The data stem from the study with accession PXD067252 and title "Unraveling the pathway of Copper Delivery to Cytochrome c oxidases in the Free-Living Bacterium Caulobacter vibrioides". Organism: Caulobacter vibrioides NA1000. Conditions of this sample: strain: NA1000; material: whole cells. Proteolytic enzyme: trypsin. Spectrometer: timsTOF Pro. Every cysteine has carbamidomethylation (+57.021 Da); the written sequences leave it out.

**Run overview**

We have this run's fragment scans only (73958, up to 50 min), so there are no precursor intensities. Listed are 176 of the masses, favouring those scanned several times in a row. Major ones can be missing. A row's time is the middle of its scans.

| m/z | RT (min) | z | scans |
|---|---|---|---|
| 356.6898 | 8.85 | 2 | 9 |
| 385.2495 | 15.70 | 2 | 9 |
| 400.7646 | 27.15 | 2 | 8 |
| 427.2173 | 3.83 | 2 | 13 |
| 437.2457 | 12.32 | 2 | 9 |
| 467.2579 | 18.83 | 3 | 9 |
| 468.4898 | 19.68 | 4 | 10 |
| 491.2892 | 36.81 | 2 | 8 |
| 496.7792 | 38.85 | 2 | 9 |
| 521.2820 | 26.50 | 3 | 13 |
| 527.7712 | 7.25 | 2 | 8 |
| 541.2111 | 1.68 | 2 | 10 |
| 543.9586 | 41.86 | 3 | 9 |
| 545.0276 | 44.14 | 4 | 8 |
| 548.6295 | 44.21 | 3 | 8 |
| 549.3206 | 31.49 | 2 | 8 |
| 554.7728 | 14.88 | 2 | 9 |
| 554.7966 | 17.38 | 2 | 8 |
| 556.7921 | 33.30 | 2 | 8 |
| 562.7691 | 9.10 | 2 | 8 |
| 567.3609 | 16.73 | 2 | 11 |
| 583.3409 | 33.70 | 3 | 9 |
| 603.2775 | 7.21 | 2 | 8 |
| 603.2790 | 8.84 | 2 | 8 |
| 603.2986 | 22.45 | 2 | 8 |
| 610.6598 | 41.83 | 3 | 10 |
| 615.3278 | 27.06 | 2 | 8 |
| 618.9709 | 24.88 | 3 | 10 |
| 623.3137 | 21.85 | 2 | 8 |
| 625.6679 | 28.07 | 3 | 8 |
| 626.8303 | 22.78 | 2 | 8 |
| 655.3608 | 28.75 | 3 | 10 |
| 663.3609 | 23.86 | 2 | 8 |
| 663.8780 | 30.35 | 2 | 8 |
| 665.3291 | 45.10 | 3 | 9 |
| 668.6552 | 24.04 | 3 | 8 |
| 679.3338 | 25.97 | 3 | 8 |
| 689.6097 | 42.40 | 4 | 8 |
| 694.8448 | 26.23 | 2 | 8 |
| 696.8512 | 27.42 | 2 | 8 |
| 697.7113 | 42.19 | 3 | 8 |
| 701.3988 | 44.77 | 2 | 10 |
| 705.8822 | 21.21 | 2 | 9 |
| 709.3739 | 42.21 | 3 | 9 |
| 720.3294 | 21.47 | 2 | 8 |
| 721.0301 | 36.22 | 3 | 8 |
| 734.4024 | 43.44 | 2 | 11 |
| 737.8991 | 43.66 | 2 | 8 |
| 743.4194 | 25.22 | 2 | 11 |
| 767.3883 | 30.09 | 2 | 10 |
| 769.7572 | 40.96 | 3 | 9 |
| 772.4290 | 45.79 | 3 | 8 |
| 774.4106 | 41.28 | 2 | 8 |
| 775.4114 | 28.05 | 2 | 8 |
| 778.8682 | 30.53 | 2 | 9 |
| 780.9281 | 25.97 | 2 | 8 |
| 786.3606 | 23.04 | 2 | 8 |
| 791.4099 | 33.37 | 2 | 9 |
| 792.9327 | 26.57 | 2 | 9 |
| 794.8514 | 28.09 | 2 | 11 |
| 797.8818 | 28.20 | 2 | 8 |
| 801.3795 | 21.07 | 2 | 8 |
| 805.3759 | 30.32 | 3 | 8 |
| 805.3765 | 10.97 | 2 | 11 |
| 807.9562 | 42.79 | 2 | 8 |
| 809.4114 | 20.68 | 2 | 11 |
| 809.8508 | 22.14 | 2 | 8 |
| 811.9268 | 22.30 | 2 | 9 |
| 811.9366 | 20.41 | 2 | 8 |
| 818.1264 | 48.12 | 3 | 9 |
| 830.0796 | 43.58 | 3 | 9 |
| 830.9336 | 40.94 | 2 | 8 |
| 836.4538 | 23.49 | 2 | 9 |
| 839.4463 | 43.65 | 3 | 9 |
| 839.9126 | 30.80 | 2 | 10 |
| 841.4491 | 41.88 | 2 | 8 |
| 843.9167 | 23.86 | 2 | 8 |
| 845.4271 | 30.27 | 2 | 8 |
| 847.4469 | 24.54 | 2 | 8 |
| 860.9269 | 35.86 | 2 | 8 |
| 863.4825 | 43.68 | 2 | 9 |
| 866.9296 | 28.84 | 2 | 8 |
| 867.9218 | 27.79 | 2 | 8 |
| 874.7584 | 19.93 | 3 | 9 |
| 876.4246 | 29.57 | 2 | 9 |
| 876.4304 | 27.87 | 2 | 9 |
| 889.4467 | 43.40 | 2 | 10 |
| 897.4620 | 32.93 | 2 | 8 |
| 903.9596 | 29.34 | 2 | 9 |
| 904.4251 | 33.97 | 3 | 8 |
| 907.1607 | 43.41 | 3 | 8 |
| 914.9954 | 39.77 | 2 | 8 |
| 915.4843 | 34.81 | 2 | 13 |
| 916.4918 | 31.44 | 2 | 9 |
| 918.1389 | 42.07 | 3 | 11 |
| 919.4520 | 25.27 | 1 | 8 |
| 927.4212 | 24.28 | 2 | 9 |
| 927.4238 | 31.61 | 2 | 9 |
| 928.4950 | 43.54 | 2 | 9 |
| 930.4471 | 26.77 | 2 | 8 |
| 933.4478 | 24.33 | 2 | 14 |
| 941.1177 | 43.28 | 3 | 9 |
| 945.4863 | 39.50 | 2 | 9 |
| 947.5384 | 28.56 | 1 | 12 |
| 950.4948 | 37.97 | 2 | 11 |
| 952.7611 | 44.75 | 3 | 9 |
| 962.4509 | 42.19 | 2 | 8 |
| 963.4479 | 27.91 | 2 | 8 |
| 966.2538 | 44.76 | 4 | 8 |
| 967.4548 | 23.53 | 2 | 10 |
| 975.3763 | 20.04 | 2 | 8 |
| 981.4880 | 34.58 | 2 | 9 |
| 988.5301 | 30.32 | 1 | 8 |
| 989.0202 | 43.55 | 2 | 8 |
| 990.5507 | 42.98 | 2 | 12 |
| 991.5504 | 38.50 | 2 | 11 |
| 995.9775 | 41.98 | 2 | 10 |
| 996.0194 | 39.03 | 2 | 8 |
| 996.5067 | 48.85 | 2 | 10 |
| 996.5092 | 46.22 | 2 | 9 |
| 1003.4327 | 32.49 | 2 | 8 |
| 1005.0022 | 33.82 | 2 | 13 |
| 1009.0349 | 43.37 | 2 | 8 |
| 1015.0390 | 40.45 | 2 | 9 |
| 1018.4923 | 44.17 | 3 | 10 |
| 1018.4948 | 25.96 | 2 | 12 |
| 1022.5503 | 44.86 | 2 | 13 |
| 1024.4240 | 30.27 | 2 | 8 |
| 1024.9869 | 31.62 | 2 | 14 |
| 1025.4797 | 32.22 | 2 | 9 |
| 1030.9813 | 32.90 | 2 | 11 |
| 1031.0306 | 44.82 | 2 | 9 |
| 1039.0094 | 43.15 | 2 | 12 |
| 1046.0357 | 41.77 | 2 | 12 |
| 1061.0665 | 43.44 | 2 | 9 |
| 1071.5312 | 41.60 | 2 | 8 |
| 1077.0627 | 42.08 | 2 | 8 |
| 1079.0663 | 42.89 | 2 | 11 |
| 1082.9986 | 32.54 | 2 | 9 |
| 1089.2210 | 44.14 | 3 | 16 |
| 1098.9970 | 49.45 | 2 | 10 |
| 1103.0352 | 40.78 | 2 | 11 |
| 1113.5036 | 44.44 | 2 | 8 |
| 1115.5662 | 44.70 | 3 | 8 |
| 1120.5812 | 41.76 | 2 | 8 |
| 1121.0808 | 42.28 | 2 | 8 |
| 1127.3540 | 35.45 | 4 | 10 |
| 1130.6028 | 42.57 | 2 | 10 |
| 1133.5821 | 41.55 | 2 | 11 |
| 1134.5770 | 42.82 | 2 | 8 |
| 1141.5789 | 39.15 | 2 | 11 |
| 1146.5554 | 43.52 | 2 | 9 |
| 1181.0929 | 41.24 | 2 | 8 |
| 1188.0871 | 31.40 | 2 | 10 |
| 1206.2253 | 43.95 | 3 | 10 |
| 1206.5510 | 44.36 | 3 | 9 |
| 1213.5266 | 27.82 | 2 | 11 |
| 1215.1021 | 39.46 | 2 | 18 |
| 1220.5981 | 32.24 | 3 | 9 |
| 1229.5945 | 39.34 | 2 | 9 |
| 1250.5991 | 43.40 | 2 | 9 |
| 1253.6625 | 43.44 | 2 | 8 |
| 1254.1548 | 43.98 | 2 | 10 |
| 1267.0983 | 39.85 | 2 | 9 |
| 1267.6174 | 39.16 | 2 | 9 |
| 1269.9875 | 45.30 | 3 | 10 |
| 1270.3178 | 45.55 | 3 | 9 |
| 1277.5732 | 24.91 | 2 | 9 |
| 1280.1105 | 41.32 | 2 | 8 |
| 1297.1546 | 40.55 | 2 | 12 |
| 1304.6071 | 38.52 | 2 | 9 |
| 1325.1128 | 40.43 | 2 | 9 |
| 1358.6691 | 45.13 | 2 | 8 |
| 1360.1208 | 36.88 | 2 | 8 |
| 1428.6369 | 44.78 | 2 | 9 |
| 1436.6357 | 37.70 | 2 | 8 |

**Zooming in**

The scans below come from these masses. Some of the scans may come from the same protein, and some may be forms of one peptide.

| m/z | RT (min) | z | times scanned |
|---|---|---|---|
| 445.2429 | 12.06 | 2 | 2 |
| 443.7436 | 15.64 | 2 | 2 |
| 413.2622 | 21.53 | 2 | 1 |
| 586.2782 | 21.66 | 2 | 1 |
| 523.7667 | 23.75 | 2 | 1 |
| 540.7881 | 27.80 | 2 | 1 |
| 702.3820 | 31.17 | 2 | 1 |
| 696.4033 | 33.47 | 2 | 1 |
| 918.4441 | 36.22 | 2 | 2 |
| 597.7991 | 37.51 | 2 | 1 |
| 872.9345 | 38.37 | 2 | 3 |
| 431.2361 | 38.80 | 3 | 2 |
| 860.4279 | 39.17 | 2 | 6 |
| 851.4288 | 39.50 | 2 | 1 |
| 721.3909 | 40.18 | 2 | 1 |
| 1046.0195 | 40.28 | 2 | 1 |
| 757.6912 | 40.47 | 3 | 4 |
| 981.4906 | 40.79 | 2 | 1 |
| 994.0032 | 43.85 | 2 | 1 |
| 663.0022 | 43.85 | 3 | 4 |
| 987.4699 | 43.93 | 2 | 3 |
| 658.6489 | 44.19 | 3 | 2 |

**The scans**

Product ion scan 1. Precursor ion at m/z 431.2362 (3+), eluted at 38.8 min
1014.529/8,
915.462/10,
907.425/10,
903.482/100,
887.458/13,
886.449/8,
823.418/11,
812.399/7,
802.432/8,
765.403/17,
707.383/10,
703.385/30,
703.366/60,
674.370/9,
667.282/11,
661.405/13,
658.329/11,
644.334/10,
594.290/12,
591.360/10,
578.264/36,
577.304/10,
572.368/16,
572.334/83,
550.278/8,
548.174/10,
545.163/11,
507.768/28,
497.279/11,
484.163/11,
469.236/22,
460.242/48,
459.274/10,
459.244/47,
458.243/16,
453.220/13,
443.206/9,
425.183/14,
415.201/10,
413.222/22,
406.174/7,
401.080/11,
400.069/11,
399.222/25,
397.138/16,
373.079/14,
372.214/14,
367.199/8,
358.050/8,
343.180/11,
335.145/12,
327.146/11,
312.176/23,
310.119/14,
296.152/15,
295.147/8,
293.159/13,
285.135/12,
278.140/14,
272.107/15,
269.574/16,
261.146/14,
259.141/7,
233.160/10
Assignment: LFQTVMLFHR
Conf.: 99%
Fragment matches: y7 903.482; y5 703.366; y3 459.244; y2 312.176; y2-NH3 295.147; y6 802.432; y7-NH3 886.449

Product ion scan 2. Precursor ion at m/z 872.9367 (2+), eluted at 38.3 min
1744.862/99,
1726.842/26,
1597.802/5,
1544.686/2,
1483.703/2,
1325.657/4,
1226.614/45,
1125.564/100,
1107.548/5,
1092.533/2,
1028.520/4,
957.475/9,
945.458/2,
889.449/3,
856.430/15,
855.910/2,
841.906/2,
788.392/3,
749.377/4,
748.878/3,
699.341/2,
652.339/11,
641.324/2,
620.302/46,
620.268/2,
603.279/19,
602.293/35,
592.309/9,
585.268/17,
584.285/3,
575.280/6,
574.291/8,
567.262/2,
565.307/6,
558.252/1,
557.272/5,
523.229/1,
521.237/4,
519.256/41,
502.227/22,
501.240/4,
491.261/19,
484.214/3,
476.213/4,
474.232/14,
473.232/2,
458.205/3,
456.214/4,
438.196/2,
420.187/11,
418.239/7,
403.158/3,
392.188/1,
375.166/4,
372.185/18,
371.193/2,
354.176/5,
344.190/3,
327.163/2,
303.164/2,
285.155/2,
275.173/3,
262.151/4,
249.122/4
Assignment: FTGNVTPATGFSFGVSR
Conf.: 99%
Fragment matches: y11 1125.564; p 1744.862; b6 620.302; y12 1226.614; b5 519.256; b6-H2O 602.293; b5-NH3 502.227; b6-NH3 603.279; a5 491.261; TGNV internal 372.185; y8 856.430; PATGF internal 474.232; y6 652.339; b4 420.187; y9 957.475; a6 592.309; y4 418.239; y5 565.307; y16 1597.802; y11-H2O 1107.548; b5-H2O 501.240; b2 249.122; y2 262.151; y10 1028.520; y15 2+ isotope 749.377; y15 2+ 748.878; y3-NH3 344.190; b4-NH3 403.158; b8 788.392; TPAT internal 371.193; PATG internal 327.163; b7-H2O 699.341; b15 1483.703

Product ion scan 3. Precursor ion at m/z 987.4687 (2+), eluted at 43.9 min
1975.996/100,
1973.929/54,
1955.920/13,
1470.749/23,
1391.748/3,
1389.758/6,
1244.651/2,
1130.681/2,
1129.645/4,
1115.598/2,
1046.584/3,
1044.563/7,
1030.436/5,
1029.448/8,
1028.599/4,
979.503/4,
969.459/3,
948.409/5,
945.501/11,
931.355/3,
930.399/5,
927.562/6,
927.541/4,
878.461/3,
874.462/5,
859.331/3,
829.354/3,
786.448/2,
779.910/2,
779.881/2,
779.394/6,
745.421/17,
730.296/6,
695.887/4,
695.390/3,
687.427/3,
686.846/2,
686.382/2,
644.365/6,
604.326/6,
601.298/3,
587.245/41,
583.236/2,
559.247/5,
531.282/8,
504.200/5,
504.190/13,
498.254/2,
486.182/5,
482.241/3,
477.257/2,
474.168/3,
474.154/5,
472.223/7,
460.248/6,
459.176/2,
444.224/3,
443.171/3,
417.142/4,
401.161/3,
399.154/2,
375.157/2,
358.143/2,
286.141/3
Assignment: AESESPEEAVAETLAGDLR
Conf.: 99%
Fragment matches: p 1973.929; y14 1470.749; y7 745.421; b5 504.190; y9 945.501; b10 1029.448; y5 531.282; y10 1044.563; b7 730.296; y15 2+ 779.394; y6 644.365; y4 460.248; b5-H2O 486.182; y8 874.462; b8 859.331; GDL internal 286.141; b4-H2O 399.154; y11 1115.598; y12 1244.651; b6-H2O 583.236

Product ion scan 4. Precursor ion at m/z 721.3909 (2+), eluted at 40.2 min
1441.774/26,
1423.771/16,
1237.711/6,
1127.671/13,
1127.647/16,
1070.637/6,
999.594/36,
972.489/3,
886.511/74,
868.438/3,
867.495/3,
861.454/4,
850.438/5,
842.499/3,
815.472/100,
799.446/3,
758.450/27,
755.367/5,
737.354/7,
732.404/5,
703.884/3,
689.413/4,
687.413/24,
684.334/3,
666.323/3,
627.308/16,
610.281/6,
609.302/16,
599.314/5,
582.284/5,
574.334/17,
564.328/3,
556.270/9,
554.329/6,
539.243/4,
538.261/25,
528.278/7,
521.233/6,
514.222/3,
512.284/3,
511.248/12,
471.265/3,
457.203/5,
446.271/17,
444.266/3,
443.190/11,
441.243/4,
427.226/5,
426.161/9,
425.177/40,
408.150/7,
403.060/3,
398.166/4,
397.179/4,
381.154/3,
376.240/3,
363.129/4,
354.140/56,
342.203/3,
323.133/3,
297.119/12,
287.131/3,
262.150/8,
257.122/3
Assignment: EGQGALAGALQALSR
Conf.: 99%
Fragment matches: y8 815.472; y9 886.511; b4-H2O 354.140; b5-H2O 425.177; y10 999.594; y7 758.450; p 1441.774; b6-H2O 538.261; y6 687.413; y4 446.271; y5 574.334; b7-H2O 609.302; y12 1127.647; b7 627.308; b3-H2O 297.119; b5 443.190; b5-NH3 426.161; b6 556.270; y2 262.150; b9-H2O 737.354; a6 528.278; y11 1070.637; b7-NH3 610.281; y13-H2O 1237.711; b9 755.367; a7 599.314; b10-H2O 850.438; b6-NH3 539.243; a3 287.131; y12 2+ 564.328; b8-H2O 666.323; QGA internal 257.122; b8 684.334

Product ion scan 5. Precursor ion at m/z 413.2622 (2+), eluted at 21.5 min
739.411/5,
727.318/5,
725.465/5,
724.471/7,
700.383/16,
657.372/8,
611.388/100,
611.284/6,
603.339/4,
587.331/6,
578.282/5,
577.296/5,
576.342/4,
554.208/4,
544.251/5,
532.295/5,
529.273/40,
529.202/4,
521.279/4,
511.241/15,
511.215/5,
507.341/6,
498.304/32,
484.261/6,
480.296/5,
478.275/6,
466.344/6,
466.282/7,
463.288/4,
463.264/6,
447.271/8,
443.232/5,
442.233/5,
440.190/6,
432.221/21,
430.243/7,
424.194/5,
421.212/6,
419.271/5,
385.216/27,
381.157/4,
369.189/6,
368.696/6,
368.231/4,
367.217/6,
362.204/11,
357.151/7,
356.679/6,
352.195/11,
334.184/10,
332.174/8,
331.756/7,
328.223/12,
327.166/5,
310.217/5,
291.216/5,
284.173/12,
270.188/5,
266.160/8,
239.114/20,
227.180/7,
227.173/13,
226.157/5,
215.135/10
Assignment: TLLLTHK
Conf.: 99%
Fragment matches: y5 611.388; y4 498.304; y3 385.216; b3 328.223; y2 284.173; y2-H2O 266.160; y6 724.471; b3-H2O 310.217; y4-H2O 480.296

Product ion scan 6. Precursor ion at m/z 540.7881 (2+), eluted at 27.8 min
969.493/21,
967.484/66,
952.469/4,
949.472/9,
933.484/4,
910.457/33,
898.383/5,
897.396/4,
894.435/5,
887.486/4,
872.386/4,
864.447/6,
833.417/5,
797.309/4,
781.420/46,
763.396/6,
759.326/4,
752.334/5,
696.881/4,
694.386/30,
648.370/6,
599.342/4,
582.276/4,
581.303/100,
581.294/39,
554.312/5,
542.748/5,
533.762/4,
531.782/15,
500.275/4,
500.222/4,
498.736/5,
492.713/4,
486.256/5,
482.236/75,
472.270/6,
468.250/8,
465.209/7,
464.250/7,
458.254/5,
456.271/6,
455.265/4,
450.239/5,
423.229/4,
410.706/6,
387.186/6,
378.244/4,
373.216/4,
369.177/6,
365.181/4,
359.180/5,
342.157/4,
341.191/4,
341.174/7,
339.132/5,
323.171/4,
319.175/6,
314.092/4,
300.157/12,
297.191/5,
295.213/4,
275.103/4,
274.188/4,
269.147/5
Assignment: IGESLVYSGR
Conf.: 99%
Fragment matches: y5 581.303; y4 482.236; y9 967.484; y7 781.420; y8 910.457; y6 694.386; p-H2O 2+ 531.782; b3 300.157; y9-H2O 949.472; y4-NH3 465.209; b4 387.186; y3 319.175; y7-H2O 763.396; b4-H2O 369.177; b6 599.342; b5 500.275

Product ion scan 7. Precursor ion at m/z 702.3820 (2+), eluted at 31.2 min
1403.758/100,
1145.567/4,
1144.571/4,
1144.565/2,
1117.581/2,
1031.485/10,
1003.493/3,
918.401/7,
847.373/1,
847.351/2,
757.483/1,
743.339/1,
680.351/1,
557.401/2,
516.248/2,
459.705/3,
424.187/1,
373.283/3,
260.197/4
Assignment: MTREEAEAILIK
Conf.: 90%
Fragment matches: p 1403.758; b9 1031.485; b8 918.401; y2 260.197; a9 1003.493; y3 373.283; b8 2+ 459.705; b10 1144.565; b9 2+ 516.248; y5 557.401; b7 847.351; b7 2+ 424.187; y7 757.483

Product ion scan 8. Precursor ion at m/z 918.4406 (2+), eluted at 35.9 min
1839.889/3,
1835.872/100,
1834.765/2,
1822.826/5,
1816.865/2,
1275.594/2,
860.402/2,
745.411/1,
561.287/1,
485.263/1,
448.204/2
Assignment: AAWRPYDACALIEDGK
Conf.: 90%
Fragment matches: p 1835.872; b11 1275.594; y4 448.204; b7 860.402; y5 561.287; y7 745.411; b4 485.263

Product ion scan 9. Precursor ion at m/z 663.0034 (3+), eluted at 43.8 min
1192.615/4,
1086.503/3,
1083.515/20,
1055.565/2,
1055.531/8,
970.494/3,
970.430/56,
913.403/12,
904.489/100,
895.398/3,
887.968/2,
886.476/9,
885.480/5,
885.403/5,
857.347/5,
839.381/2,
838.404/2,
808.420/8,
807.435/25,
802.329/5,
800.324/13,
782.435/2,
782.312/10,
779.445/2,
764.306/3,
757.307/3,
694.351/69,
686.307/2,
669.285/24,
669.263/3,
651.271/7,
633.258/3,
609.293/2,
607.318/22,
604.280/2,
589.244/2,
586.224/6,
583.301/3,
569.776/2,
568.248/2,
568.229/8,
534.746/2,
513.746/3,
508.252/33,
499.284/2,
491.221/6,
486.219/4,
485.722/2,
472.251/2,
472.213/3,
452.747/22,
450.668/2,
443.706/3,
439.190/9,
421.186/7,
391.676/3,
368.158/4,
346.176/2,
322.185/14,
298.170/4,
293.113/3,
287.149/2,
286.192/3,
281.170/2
Assignment: DVSHETMIGLPLSVGEFR
Conf.: 99%
Fragment matches: y8 904.489; y6 694.351; b9 970.430; y4 508.252; y7 807.435; b6 669.285; y5 607.318; y8 2+ 452.747; b10 1083.515; y2 322.185; b7 800.324; b8 913.403; b7-H2O 782.312; y8-H2O 886.476; b4 439.190; b5 568.229; b4-H2O 421.186; b6-H2O 651.271; y4-NH3 491.221; HET internal 368.158; b8-H2O 895.398; b9 2+ 485.722

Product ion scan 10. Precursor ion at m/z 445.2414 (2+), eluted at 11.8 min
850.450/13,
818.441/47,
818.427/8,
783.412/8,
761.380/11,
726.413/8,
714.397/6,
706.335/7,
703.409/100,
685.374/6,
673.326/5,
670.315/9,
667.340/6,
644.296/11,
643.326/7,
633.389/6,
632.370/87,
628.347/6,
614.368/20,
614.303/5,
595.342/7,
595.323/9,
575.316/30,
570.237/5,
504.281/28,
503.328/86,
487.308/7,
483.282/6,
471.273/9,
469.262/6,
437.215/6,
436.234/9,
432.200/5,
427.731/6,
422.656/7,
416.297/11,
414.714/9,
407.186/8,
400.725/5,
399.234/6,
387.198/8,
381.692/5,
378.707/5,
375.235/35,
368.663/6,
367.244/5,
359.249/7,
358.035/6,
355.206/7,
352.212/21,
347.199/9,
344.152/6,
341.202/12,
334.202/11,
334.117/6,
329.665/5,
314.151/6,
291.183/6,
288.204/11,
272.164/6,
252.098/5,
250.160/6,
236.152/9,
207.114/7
Assignment: ADAESLRK
Conf.: 99%
Fragment matches: y6 703.409; y5 632.370; y4 503.328; y7 818.441; y6 2+ 352.212; y5-H2O 614.368; y3 416.297; p-H2O 2+ 436.234

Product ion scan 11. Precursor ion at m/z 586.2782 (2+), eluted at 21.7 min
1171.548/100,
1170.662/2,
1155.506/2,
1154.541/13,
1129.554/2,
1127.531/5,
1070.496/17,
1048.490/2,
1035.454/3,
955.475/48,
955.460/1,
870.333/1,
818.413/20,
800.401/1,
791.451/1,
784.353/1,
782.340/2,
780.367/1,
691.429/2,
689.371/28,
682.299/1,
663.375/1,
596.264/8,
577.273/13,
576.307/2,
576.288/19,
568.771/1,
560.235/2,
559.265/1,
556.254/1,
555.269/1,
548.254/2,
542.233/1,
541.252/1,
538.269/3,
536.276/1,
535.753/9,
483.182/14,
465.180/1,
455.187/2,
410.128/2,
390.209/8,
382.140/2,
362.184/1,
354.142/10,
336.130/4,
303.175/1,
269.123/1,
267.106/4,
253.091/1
Assignment: TDHELWSQR
Conf.: 99%
Fragment matches: p 1171.548; y7 955.475; y5 689.371; y6 818.413; y4 576.288; y8 1070.496; b4 483.182; p-H2O 2+ 577.273; b3 354.142; y8 2+ 535.753; y3 390.209; b5 596.264; HE internal 267.106; b3-H2O 336.130; a4 455.187; b6 782.340; y2 303.175; DH internal 253.091; y6-H2O 800.401; y4-NH3 559.265

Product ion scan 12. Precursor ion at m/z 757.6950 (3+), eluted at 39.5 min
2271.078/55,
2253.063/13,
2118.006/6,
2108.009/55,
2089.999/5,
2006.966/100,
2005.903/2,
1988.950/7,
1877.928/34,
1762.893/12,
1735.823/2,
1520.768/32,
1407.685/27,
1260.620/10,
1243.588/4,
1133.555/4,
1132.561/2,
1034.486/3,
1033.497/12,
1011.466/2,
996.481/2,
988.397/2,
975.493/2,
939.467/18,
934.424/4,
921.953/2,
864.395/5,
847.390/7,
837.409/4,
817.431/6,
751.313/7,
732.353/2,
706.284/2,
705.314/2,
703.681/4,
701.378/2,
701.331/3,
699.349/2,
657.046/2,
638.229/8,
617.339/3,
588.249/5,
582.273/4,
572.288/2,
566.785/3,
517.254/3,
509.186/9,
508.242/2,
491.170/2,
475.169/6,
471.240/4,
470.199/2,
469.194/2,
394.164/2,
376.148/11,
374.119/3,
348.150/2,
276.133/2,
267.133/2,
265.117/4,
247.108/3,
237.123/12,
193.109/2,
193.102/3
Assignment: YTEDEILFQVVSDDREGQK
Conf.: 99%
Fragment matches: y17 2006.966; y18 2108.009; p 2271.078; y16 1877.928; y13 1520.768; y12 1407.685; y16 2+ 939.467; a2 237.123; y15 1762.893; y9 1033.497; b3-H2O 376.148; y11 1260.620; b4 509.186; b5 638.229; y17-H2O 1988.950; y7 847.390; b6 751.313; TEDE internal 475.169; y14 2+ 817.431; b7 864.395; y18-H2O 2089.999; y11-NH3 1243.588; b2 265.117; y8 934.424; y5 617.339; y10 2+ 566.785; y9 2+ 517.254; b2-H2O 247.108; EDE internal 374.119; y10 1132.561; y9-H2O 2+ 508.242; y6 732.353; b3 394.164; b8 1011.466; b4-H2O 491.170; FQ internal 276.133

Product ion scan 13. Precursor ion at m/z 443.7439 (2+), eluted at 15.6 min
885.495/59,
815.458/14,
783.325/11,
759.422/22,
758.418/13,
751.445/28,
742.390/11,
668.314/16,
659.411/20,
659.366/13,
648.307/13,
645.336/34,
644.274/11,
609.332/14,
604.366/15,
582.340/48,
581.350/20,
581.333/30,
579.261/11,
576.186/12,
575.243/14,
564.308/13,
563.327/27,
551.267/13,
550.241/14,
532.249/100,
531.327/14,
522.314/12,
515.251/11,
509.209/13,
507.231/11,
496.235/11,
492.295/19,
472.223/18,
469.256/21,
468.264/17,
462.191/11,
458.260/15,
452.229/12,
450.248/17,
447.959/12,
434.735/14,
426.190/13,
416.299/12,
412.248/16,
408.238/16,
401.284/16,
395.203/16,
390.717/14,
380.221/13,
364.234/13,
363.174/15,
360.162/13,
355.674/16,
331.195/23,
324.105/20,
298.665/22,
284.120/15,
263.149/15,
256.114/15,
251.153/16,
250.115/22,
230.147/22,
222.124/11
Assignment: AGLLHM[Oxidation]TK
Conf.: 99%
Fragment matches: y4 532.249; y5 645.336; y7-CH4SO 751.445; y3-CH4SO 331.195; y2-H2O 230.147; b5 492.295; y3 395.203; p-H2O 2+ 434.735; y7 815.458; y6 758.418

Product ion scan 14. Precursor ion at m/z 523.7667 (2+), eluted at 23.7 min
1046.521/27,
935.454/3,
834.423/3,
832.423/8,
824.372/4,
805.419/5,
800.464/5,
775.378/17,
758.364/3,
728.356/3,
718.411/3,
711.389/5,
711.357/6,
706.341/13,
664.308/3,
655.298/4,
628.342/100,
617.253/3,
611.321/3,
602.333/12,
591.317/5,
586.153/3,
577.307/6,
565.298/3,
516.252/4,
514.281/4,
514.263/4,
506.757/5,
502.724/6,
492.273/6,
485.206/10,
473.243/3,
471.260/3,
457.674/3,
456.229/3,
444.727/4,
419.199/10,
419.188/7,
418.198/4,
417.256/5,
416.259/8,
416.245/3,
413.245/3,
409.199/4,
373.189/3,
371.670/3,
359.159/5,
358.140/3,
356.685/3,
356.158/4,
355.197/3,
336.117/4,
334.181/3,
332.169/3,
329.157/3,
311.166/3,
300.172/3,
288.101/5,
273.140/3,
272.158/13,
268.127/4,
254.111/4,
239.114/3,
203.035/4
Assignment: TGLM[Oxidation]PDVAAR
Conf.: 98%
Fragment matches: y6 628.342; p 1046.521; y7 775.378; b3 272.158; b4 419.199; y4 416.259; b5 516.252; y5-NH3 514.263; y8 2+ 444.727; y7-NH3 758.364; y9 2+ 473.243; y6-NH3 611.321; y3-NH3 300.172; b4-CH4SO 355.197

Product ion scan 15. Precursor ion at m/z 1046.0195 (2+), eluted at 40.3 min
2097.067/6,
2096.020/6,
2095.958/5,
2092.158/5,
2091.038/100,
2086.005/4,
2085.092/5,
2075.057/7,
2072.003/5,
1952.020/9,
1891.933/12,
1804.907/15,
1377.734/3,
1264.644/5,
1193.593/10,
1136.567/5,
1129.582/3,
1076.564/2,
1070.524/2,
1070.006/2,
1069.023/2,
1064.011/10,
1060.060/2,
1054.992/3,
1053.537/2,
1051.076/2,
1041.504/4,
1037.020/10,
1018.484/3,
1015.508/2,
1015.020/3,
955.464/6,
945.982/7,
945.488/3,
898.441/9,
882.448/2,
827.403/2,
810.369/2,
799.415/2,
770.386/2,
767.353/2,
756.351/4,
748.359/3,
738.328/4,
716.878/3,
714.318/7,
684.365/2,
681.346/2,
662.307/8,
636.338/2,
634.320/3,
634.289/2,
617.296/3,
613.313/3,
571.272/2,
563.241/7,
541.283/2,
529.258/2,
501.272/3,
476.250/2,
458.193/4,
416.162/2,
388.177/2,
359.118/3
Assignment: AQSPCAVLAGPYNM[Oxidation]ILVDR
Conf.: 90%
Fragment matches: p 2091.038; y16 1804.907; y17 1891.933; p-H2O 2+ 1037.020; y10 1193.593; b9 898.441; b7 714.318; b10 955.464; y9 1136.567; y11 1264.644; y12 1377.734; b8 827.403; b8-NH3 810.369; a8 799.415

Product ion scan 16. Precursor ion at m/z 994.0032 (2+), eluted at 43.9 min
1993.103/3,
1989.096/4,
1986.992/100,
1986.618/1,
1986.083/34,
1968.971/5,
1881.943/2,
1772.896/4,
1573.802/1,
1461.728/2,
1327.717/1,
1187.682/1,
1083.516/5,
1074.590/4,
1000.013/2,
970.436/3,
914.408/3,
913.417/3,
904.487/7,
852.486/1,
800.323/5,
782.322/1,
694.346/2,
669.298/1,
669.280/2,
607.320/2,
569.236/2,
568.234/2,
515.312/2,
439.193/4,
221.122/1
The same neutral mass as scan 9, at another charge and at about the same time. Recurring here: that scan's b6, b7, b8, b9, b10, y5, y6 and y8.
Assignment: DVSHETMIGLPLSVGEFR
Conf.: 99%
Fragment matches: p 1986.992; y8 904.487; b10 1083.516; b7 800.323; b4 439.193; y16 1772.896; y10 1074.590; b9 970.436; b8 913.417; y6 694.346; b14-H2O 1461.728; b6 669.280; b5 568.234; y5 607.320; y11 1187.682; b7-H2O 782.322

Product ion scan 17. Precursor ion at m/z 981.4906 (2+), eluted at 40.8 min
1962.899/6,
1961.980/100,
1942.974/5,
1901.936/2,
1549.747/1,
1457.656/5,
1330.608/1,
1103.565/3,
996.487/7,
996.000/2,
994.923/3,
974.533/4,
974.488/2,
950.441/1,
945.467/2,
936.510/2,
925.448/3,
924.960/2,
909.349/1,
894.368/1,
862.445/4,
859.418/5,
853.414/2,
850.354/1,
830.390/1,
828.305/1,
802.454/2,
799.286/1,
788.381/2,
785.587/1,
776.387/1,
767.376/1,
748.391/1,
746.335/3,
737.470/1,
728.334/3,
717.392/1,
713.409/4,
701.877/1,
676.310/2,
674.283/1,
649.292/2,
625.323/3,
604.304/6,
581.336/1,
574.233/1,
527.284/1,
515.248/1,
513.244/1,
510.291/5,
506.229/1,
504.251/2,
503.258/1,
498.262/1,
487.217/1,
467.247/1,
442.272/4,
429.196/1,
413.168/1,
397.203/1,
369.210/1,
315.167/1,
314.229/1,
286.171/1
Assignment: LPADLDYAEIGSLSNEVR
Conf.: 90%
Fragment matches: p 1961.980; y5 604.304; b5 510.291; b8 859.418; y9 974.533; y10 1103.565; b6 625.323; b7 788.381; y17 2+ 924.960; b4 397.203; y6 717.392; a4 369.210

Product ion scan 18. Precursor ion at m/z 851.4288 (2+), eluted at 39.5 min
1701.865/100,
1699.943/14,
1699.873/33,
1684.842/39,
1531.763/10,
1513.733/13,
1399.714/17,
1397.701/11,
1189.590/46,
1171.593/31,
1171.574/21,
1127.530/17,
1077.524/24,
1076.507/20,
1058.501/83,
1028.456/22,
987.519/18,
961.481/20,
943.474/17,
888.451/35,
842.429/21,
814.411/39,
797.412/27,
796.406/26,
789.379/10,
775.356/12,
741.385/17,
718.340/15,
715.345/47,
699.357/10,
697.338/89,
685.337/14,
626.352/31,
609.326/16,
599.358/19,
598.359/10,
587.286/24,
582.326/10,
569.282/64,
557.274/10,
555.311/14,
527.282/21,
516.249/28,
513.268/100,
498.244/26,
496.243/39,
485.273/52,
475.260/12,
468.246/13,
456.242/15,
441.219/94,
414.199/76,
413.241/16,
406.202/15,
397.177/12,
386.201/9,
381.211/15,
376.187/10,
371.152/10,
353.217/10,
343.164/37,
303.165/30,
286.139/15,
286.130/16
Assignment: AVDQVLDFVQAGST[Dehydrated]GGR
Conf.: 50%
Other possibilities: AVDQVLDFVQAGS[Dehydrated]TGGR, 35%
The site of the modification is ambiguous.
Fragment matches (top candidate): b5 513.268; y5-H2O 441.219; y8-H2O 697.338; y11-H2O 1058.501; b4 414.199; y7-H2O 569.282; a5 485.273; y8 715.345; y12 1189.590; b5-NH3 496.243; y9 814.411; b8 888.451; y12-H2O 1171.593; b6 626.352; y6 516.249; y9-H2O isotope 797.412; y6-H2O 498.244; y9-H2O 796.406; y7 587.286; p-H2O 2+ 842.429; y11 1076.507; y10 961.481; b9 987.519; y10-H2O 943.474; b7 741.385; y14-NH3 1399.714; b6-NH3 609.326; b3 286.139; DQVL internal 456.242; y15-H2O 1513.733; b4-NH3 397.177; y15 1531.763; LDF internal 376.187; a4 386.201

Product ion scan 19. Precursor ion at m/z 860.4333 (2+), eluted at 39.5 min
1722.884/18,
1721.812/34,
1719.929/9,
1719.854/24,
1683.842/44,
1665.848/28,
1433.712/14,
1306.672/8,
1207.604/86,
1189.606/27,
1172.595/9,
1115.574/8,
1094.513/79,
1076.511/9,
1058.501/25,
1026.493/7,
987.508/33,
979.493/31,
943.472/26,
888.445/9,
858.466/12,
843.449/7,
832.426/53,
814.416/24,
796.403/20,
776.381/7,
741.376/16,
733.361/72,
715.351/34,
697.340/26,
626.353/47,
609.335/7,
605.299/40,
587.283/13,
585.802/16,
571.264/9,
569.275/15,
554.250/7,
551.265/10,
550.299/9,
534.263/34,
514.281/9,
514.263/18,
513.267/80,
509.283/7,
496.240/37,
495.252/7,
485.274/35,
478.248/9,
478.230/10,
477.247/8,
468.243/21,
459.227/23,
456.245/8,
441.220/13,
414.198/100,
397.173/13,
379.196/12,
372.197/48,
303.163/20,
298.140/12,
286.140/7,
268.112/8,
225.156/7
Assignment: AVDQVLDFVQAGSTGGR
Conf.: 99%
Fragment matches: b4 414.198; y12 1207.604; b5 513.267; y11 1094.513; y8 733.361; y9 832.426; y4-H2O 372.197; b6 626.353; y7 605.299; b5-NH3 496.240; a5 485.274; y8-H2O 715.351; y6 534.263; b9 987.508; y10 979.493; y12-H2O 1189.606; p 1719.854; y9-H2O 814.416; y5-H2O 459.227; b7 741.376; b4-NH3 397.173; y7-H2O 587.283; y11-H2O 1076.511; b8 888.445; y5 477.247; DQVL internal 456.245; b10 1115.574; y13 1306.672; b5-H2O 495.252; b3 286.140

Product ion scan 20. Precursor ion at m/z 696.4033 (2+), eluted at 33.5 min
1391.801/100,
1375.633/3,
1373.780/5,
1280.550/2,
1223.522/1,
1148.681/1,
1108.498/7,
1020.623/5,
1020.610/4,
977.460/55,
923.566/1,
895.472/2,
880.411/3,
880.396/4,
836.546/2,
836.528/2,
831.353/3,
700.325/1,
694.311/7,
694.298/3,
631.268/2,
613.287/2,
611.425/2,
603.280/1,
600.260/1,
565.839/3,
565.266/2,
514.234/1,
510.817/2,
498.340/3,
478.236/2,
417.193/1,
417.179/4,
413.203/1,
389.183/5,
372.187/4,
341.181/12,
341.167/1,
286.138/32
Assignment: KDQPSGPALPIIR
Conf.: 90%
Fragment matches: p 1391.801; y10 1020.623; b3 372.187; y4 498.340; y11-H2O 2+ 565.839; b6 613.287; y10 2+ 510.817; y5 611.425; y8 836.528; y9 923.566; y11 1148.681
Further peaks fit a co-eluting peptide: LGDMPSVESMAEK [z=2] - b3 286.138; b4 417.179; y4 478.236; b5 514.234; y5 565.266; y6 694.311; y8 880.411; y9 977.460; y10 1108.498; y11 1223.522; y12 1280.550

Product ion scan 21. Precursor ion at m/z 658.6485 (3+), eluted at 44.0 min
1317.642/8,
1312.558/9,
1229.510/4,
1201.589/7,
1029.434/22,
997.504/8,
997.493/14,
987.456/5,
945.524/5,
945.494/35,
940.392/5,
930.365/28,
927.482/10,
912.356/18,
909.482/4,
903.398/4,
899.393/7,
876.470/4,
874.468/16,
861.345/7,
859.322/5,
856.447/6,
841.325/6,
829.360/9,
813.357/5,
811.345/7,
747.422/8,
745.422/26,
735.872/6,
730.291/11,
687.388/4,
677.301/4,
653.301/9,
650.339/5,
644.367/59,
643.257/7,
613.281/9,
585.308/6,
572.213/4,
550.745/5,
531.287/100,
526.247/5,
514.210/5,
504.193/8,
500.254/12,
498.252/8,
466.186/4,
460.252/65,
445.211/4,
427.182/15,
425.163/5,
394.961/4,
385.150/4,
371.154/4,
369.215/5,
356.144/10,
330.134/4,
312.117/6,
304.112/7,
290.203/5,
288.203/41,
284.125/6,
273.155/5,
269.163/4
Same neutral mass as scan 3, at another charge and at about the same time. Shared peaks include that scan's b8, b10, y4, y5, y6, y7, y8 and y9.
Assignment: AESESPEEAVAETLAGDLR
Conf.: 99%
Fragment matches: y5 531.287; y4 460.252; y6 644.367; y2 288.203; y9 945.494; b9 930.365; y7 745.422; b10 1029.434; b9-H2O 912.356; y8 874.468; PEEA internal 427.182; b7 730.291; y9-H2O 927.482; PEE internal 356.144; b13-H2O 1312.558; b5 504.193; SES internal 304.112; y8-H2O 856.447; y14 2+ 735.872; b8-H2O 841.325; b8 859.322; PEEAV internal 526.247; b12 1229.510

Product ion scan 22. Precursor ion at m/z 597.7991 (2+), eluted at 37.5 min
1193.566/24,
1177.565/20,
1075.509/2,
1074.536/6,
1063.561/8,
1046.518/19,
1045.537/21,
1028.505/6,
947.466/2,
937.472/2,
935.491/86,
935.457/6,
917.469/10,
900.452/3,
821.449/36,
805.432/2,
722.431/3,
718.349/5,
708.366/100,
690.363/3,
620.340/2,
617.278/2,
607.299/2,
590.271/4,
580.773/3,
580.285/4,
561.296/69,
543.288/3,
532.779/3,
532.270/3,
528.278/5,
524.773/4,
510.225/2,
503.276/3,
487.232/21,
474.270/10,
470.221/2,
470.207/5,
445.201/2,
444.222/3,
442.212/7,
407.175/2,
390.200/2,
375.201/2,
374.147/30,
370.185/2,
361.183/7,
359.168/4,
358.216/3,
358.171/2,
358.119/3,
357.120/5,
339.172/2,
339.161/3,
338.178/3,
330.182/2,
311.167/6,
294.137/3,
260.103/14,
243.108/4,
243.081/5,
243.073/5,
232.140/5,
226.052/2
Assignment: MQNLFSLEGR
Conf.: 99%
Fragment matches: y6 708.366; y8 935.491; y5 561.296; y7 821.449; b3 374.147; y9-H2O 1045.537; b4 487.232; y9-NH3 1046.518; b2 260.103; y8-H2O 917.469; y4 474.270; y9 1063.561; y3 361.183; y2 232.140; b4-NH3 470.207; b2-NH3 243.081; b3-NH3 357.120; QN internal 243.108; y9 2+ 532.270; y5-H2O 543.288; y6-H2O 690.363; NLF internal 375.201; b5-NH3 617.278

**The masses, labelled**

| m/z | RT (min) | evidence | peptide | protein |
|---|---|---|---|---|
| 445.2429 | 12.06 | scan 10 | ADAESLRK | mnmG |
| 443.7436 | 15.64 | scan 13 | AGLLHM[Oxidation]TK | D-xylose 1-dehydrogenase (A0A0H3C8G0) |
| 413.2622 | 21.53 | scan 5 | TLLLTHK | mnmG |
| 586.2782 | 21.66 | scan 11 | TDHELWSQR | DUF2491 domain-containing protein (A0A0H3C9T3) |
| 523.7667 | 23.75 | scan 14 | TGLM[Oxidation]PDVAAR | Tetratricopeptide repeat family protein (A0A0H3C4K3) |
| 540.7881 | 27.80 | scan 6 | IGESLVYSGR | mnmG |
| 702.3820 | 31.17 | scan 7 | MTREEAEAILIK | Tetratricopeptide repeat family protein (A0A0H3C4K3) |
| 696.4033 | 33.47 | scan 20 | KDQPSGPALPIIR | DUF2491 domain-containing protein (A0A0H3C9T3) |
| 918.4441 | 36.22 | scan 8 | AAWRPYDACALIEDGK | S-formylglutathione hydrolase (A0A0H3CB24) |
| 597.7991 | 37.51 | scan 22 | MQNLFSLEGR | D-xylose 1-dehydrogenase (A0A0H3C8G0) |
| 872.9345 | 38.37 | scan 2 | FTGNVTPATGFSFGVSR | hisS |
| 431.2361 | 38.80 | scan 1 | LFQTVMLFHR | DUF2491 domain-containing protein (A0A0H3C9T3) |
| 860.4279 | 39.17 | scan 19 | AVDQVLDFVQAGSTGGR | hisS |
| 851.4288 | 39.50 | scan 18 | AVDQVLDFVQAGST[Dehydrated]GGR (site uncertain) | hisS |
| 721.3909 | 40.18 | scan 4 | EGQGALAGALQALSR | Tetratricopeptide repeat family protein (A0A0H3C4K3) |
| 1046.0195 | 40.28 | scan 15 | AQSPCAVLAGPYNM[Oxidation]ILVDR | surF1 |
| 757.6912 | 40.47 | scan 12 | YTEDEILFQVVSDDREGQK | DUF2491 domain-containing protein (A0A0H3C9T3) |
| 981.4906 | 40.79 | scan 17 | LPADLDYAEIGSLSNEVR | mnmG |
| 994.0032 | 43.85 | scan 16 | DVSHETMIGLPLSVGEFR | DUF2491 domain-containing protein (A0A0H3C9T3) |
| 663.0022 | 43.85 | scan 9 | DVSHETMIGLPLSVGEFR | DUF2491 domain-containing protein (A0A0H3C9T3) |
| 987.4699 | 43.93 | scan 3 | AESESPEEAVAETLAGDLR | Tetratricopeptide repeat family protein (A0A0H3C4K3) |
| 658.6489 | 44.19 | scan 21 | AESESPEEAVAETLAGDLR | Tetratricopeptide repeat family protein (A0A0H3C4K3) |

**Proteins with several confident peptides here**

- Scans 1, 9, 11, 12, 16 and 20: 5 peptides of DUF2491 domain-containing protein (CCNA_02449, A0A0H3C9T3). These scans cover residues 11-23, 74-92, 111-119, 167-176 and 199-216 of its 217 residues.
- Scans 2, 18 and 19: 2 peptides of Histidine--tRNA ligase (hisS, Q9A2P3). These scans cover residues 240-256 and 349-365 of its 495 residues.
- Scans 3, 4, 7, 14 and 21: 4 peptides of Tetratricopeptide repeat family protein (CCNA_00141, A0A0H3C4K3). These scans cover residues 1-12, 58-76, 164-173 and 233-247 of its 271 residues.
- Scans 5, 6, 10 and 17: 4 peptides of tRNA uridine 5-carboxymethylaminomethyl modification enzyme MnmG (mnmG, B8GW33). These scans cover residues 30-36, 256-265, 550-557 and 563-580 of its 618 residues.
- Scans 13 and 22: 2 peptides of D-xylose 1-dehydrogenase (CCNA_01642, A0A0H3C8G0). These scans cover residues 1-10 and 167-174 of its 255 residues.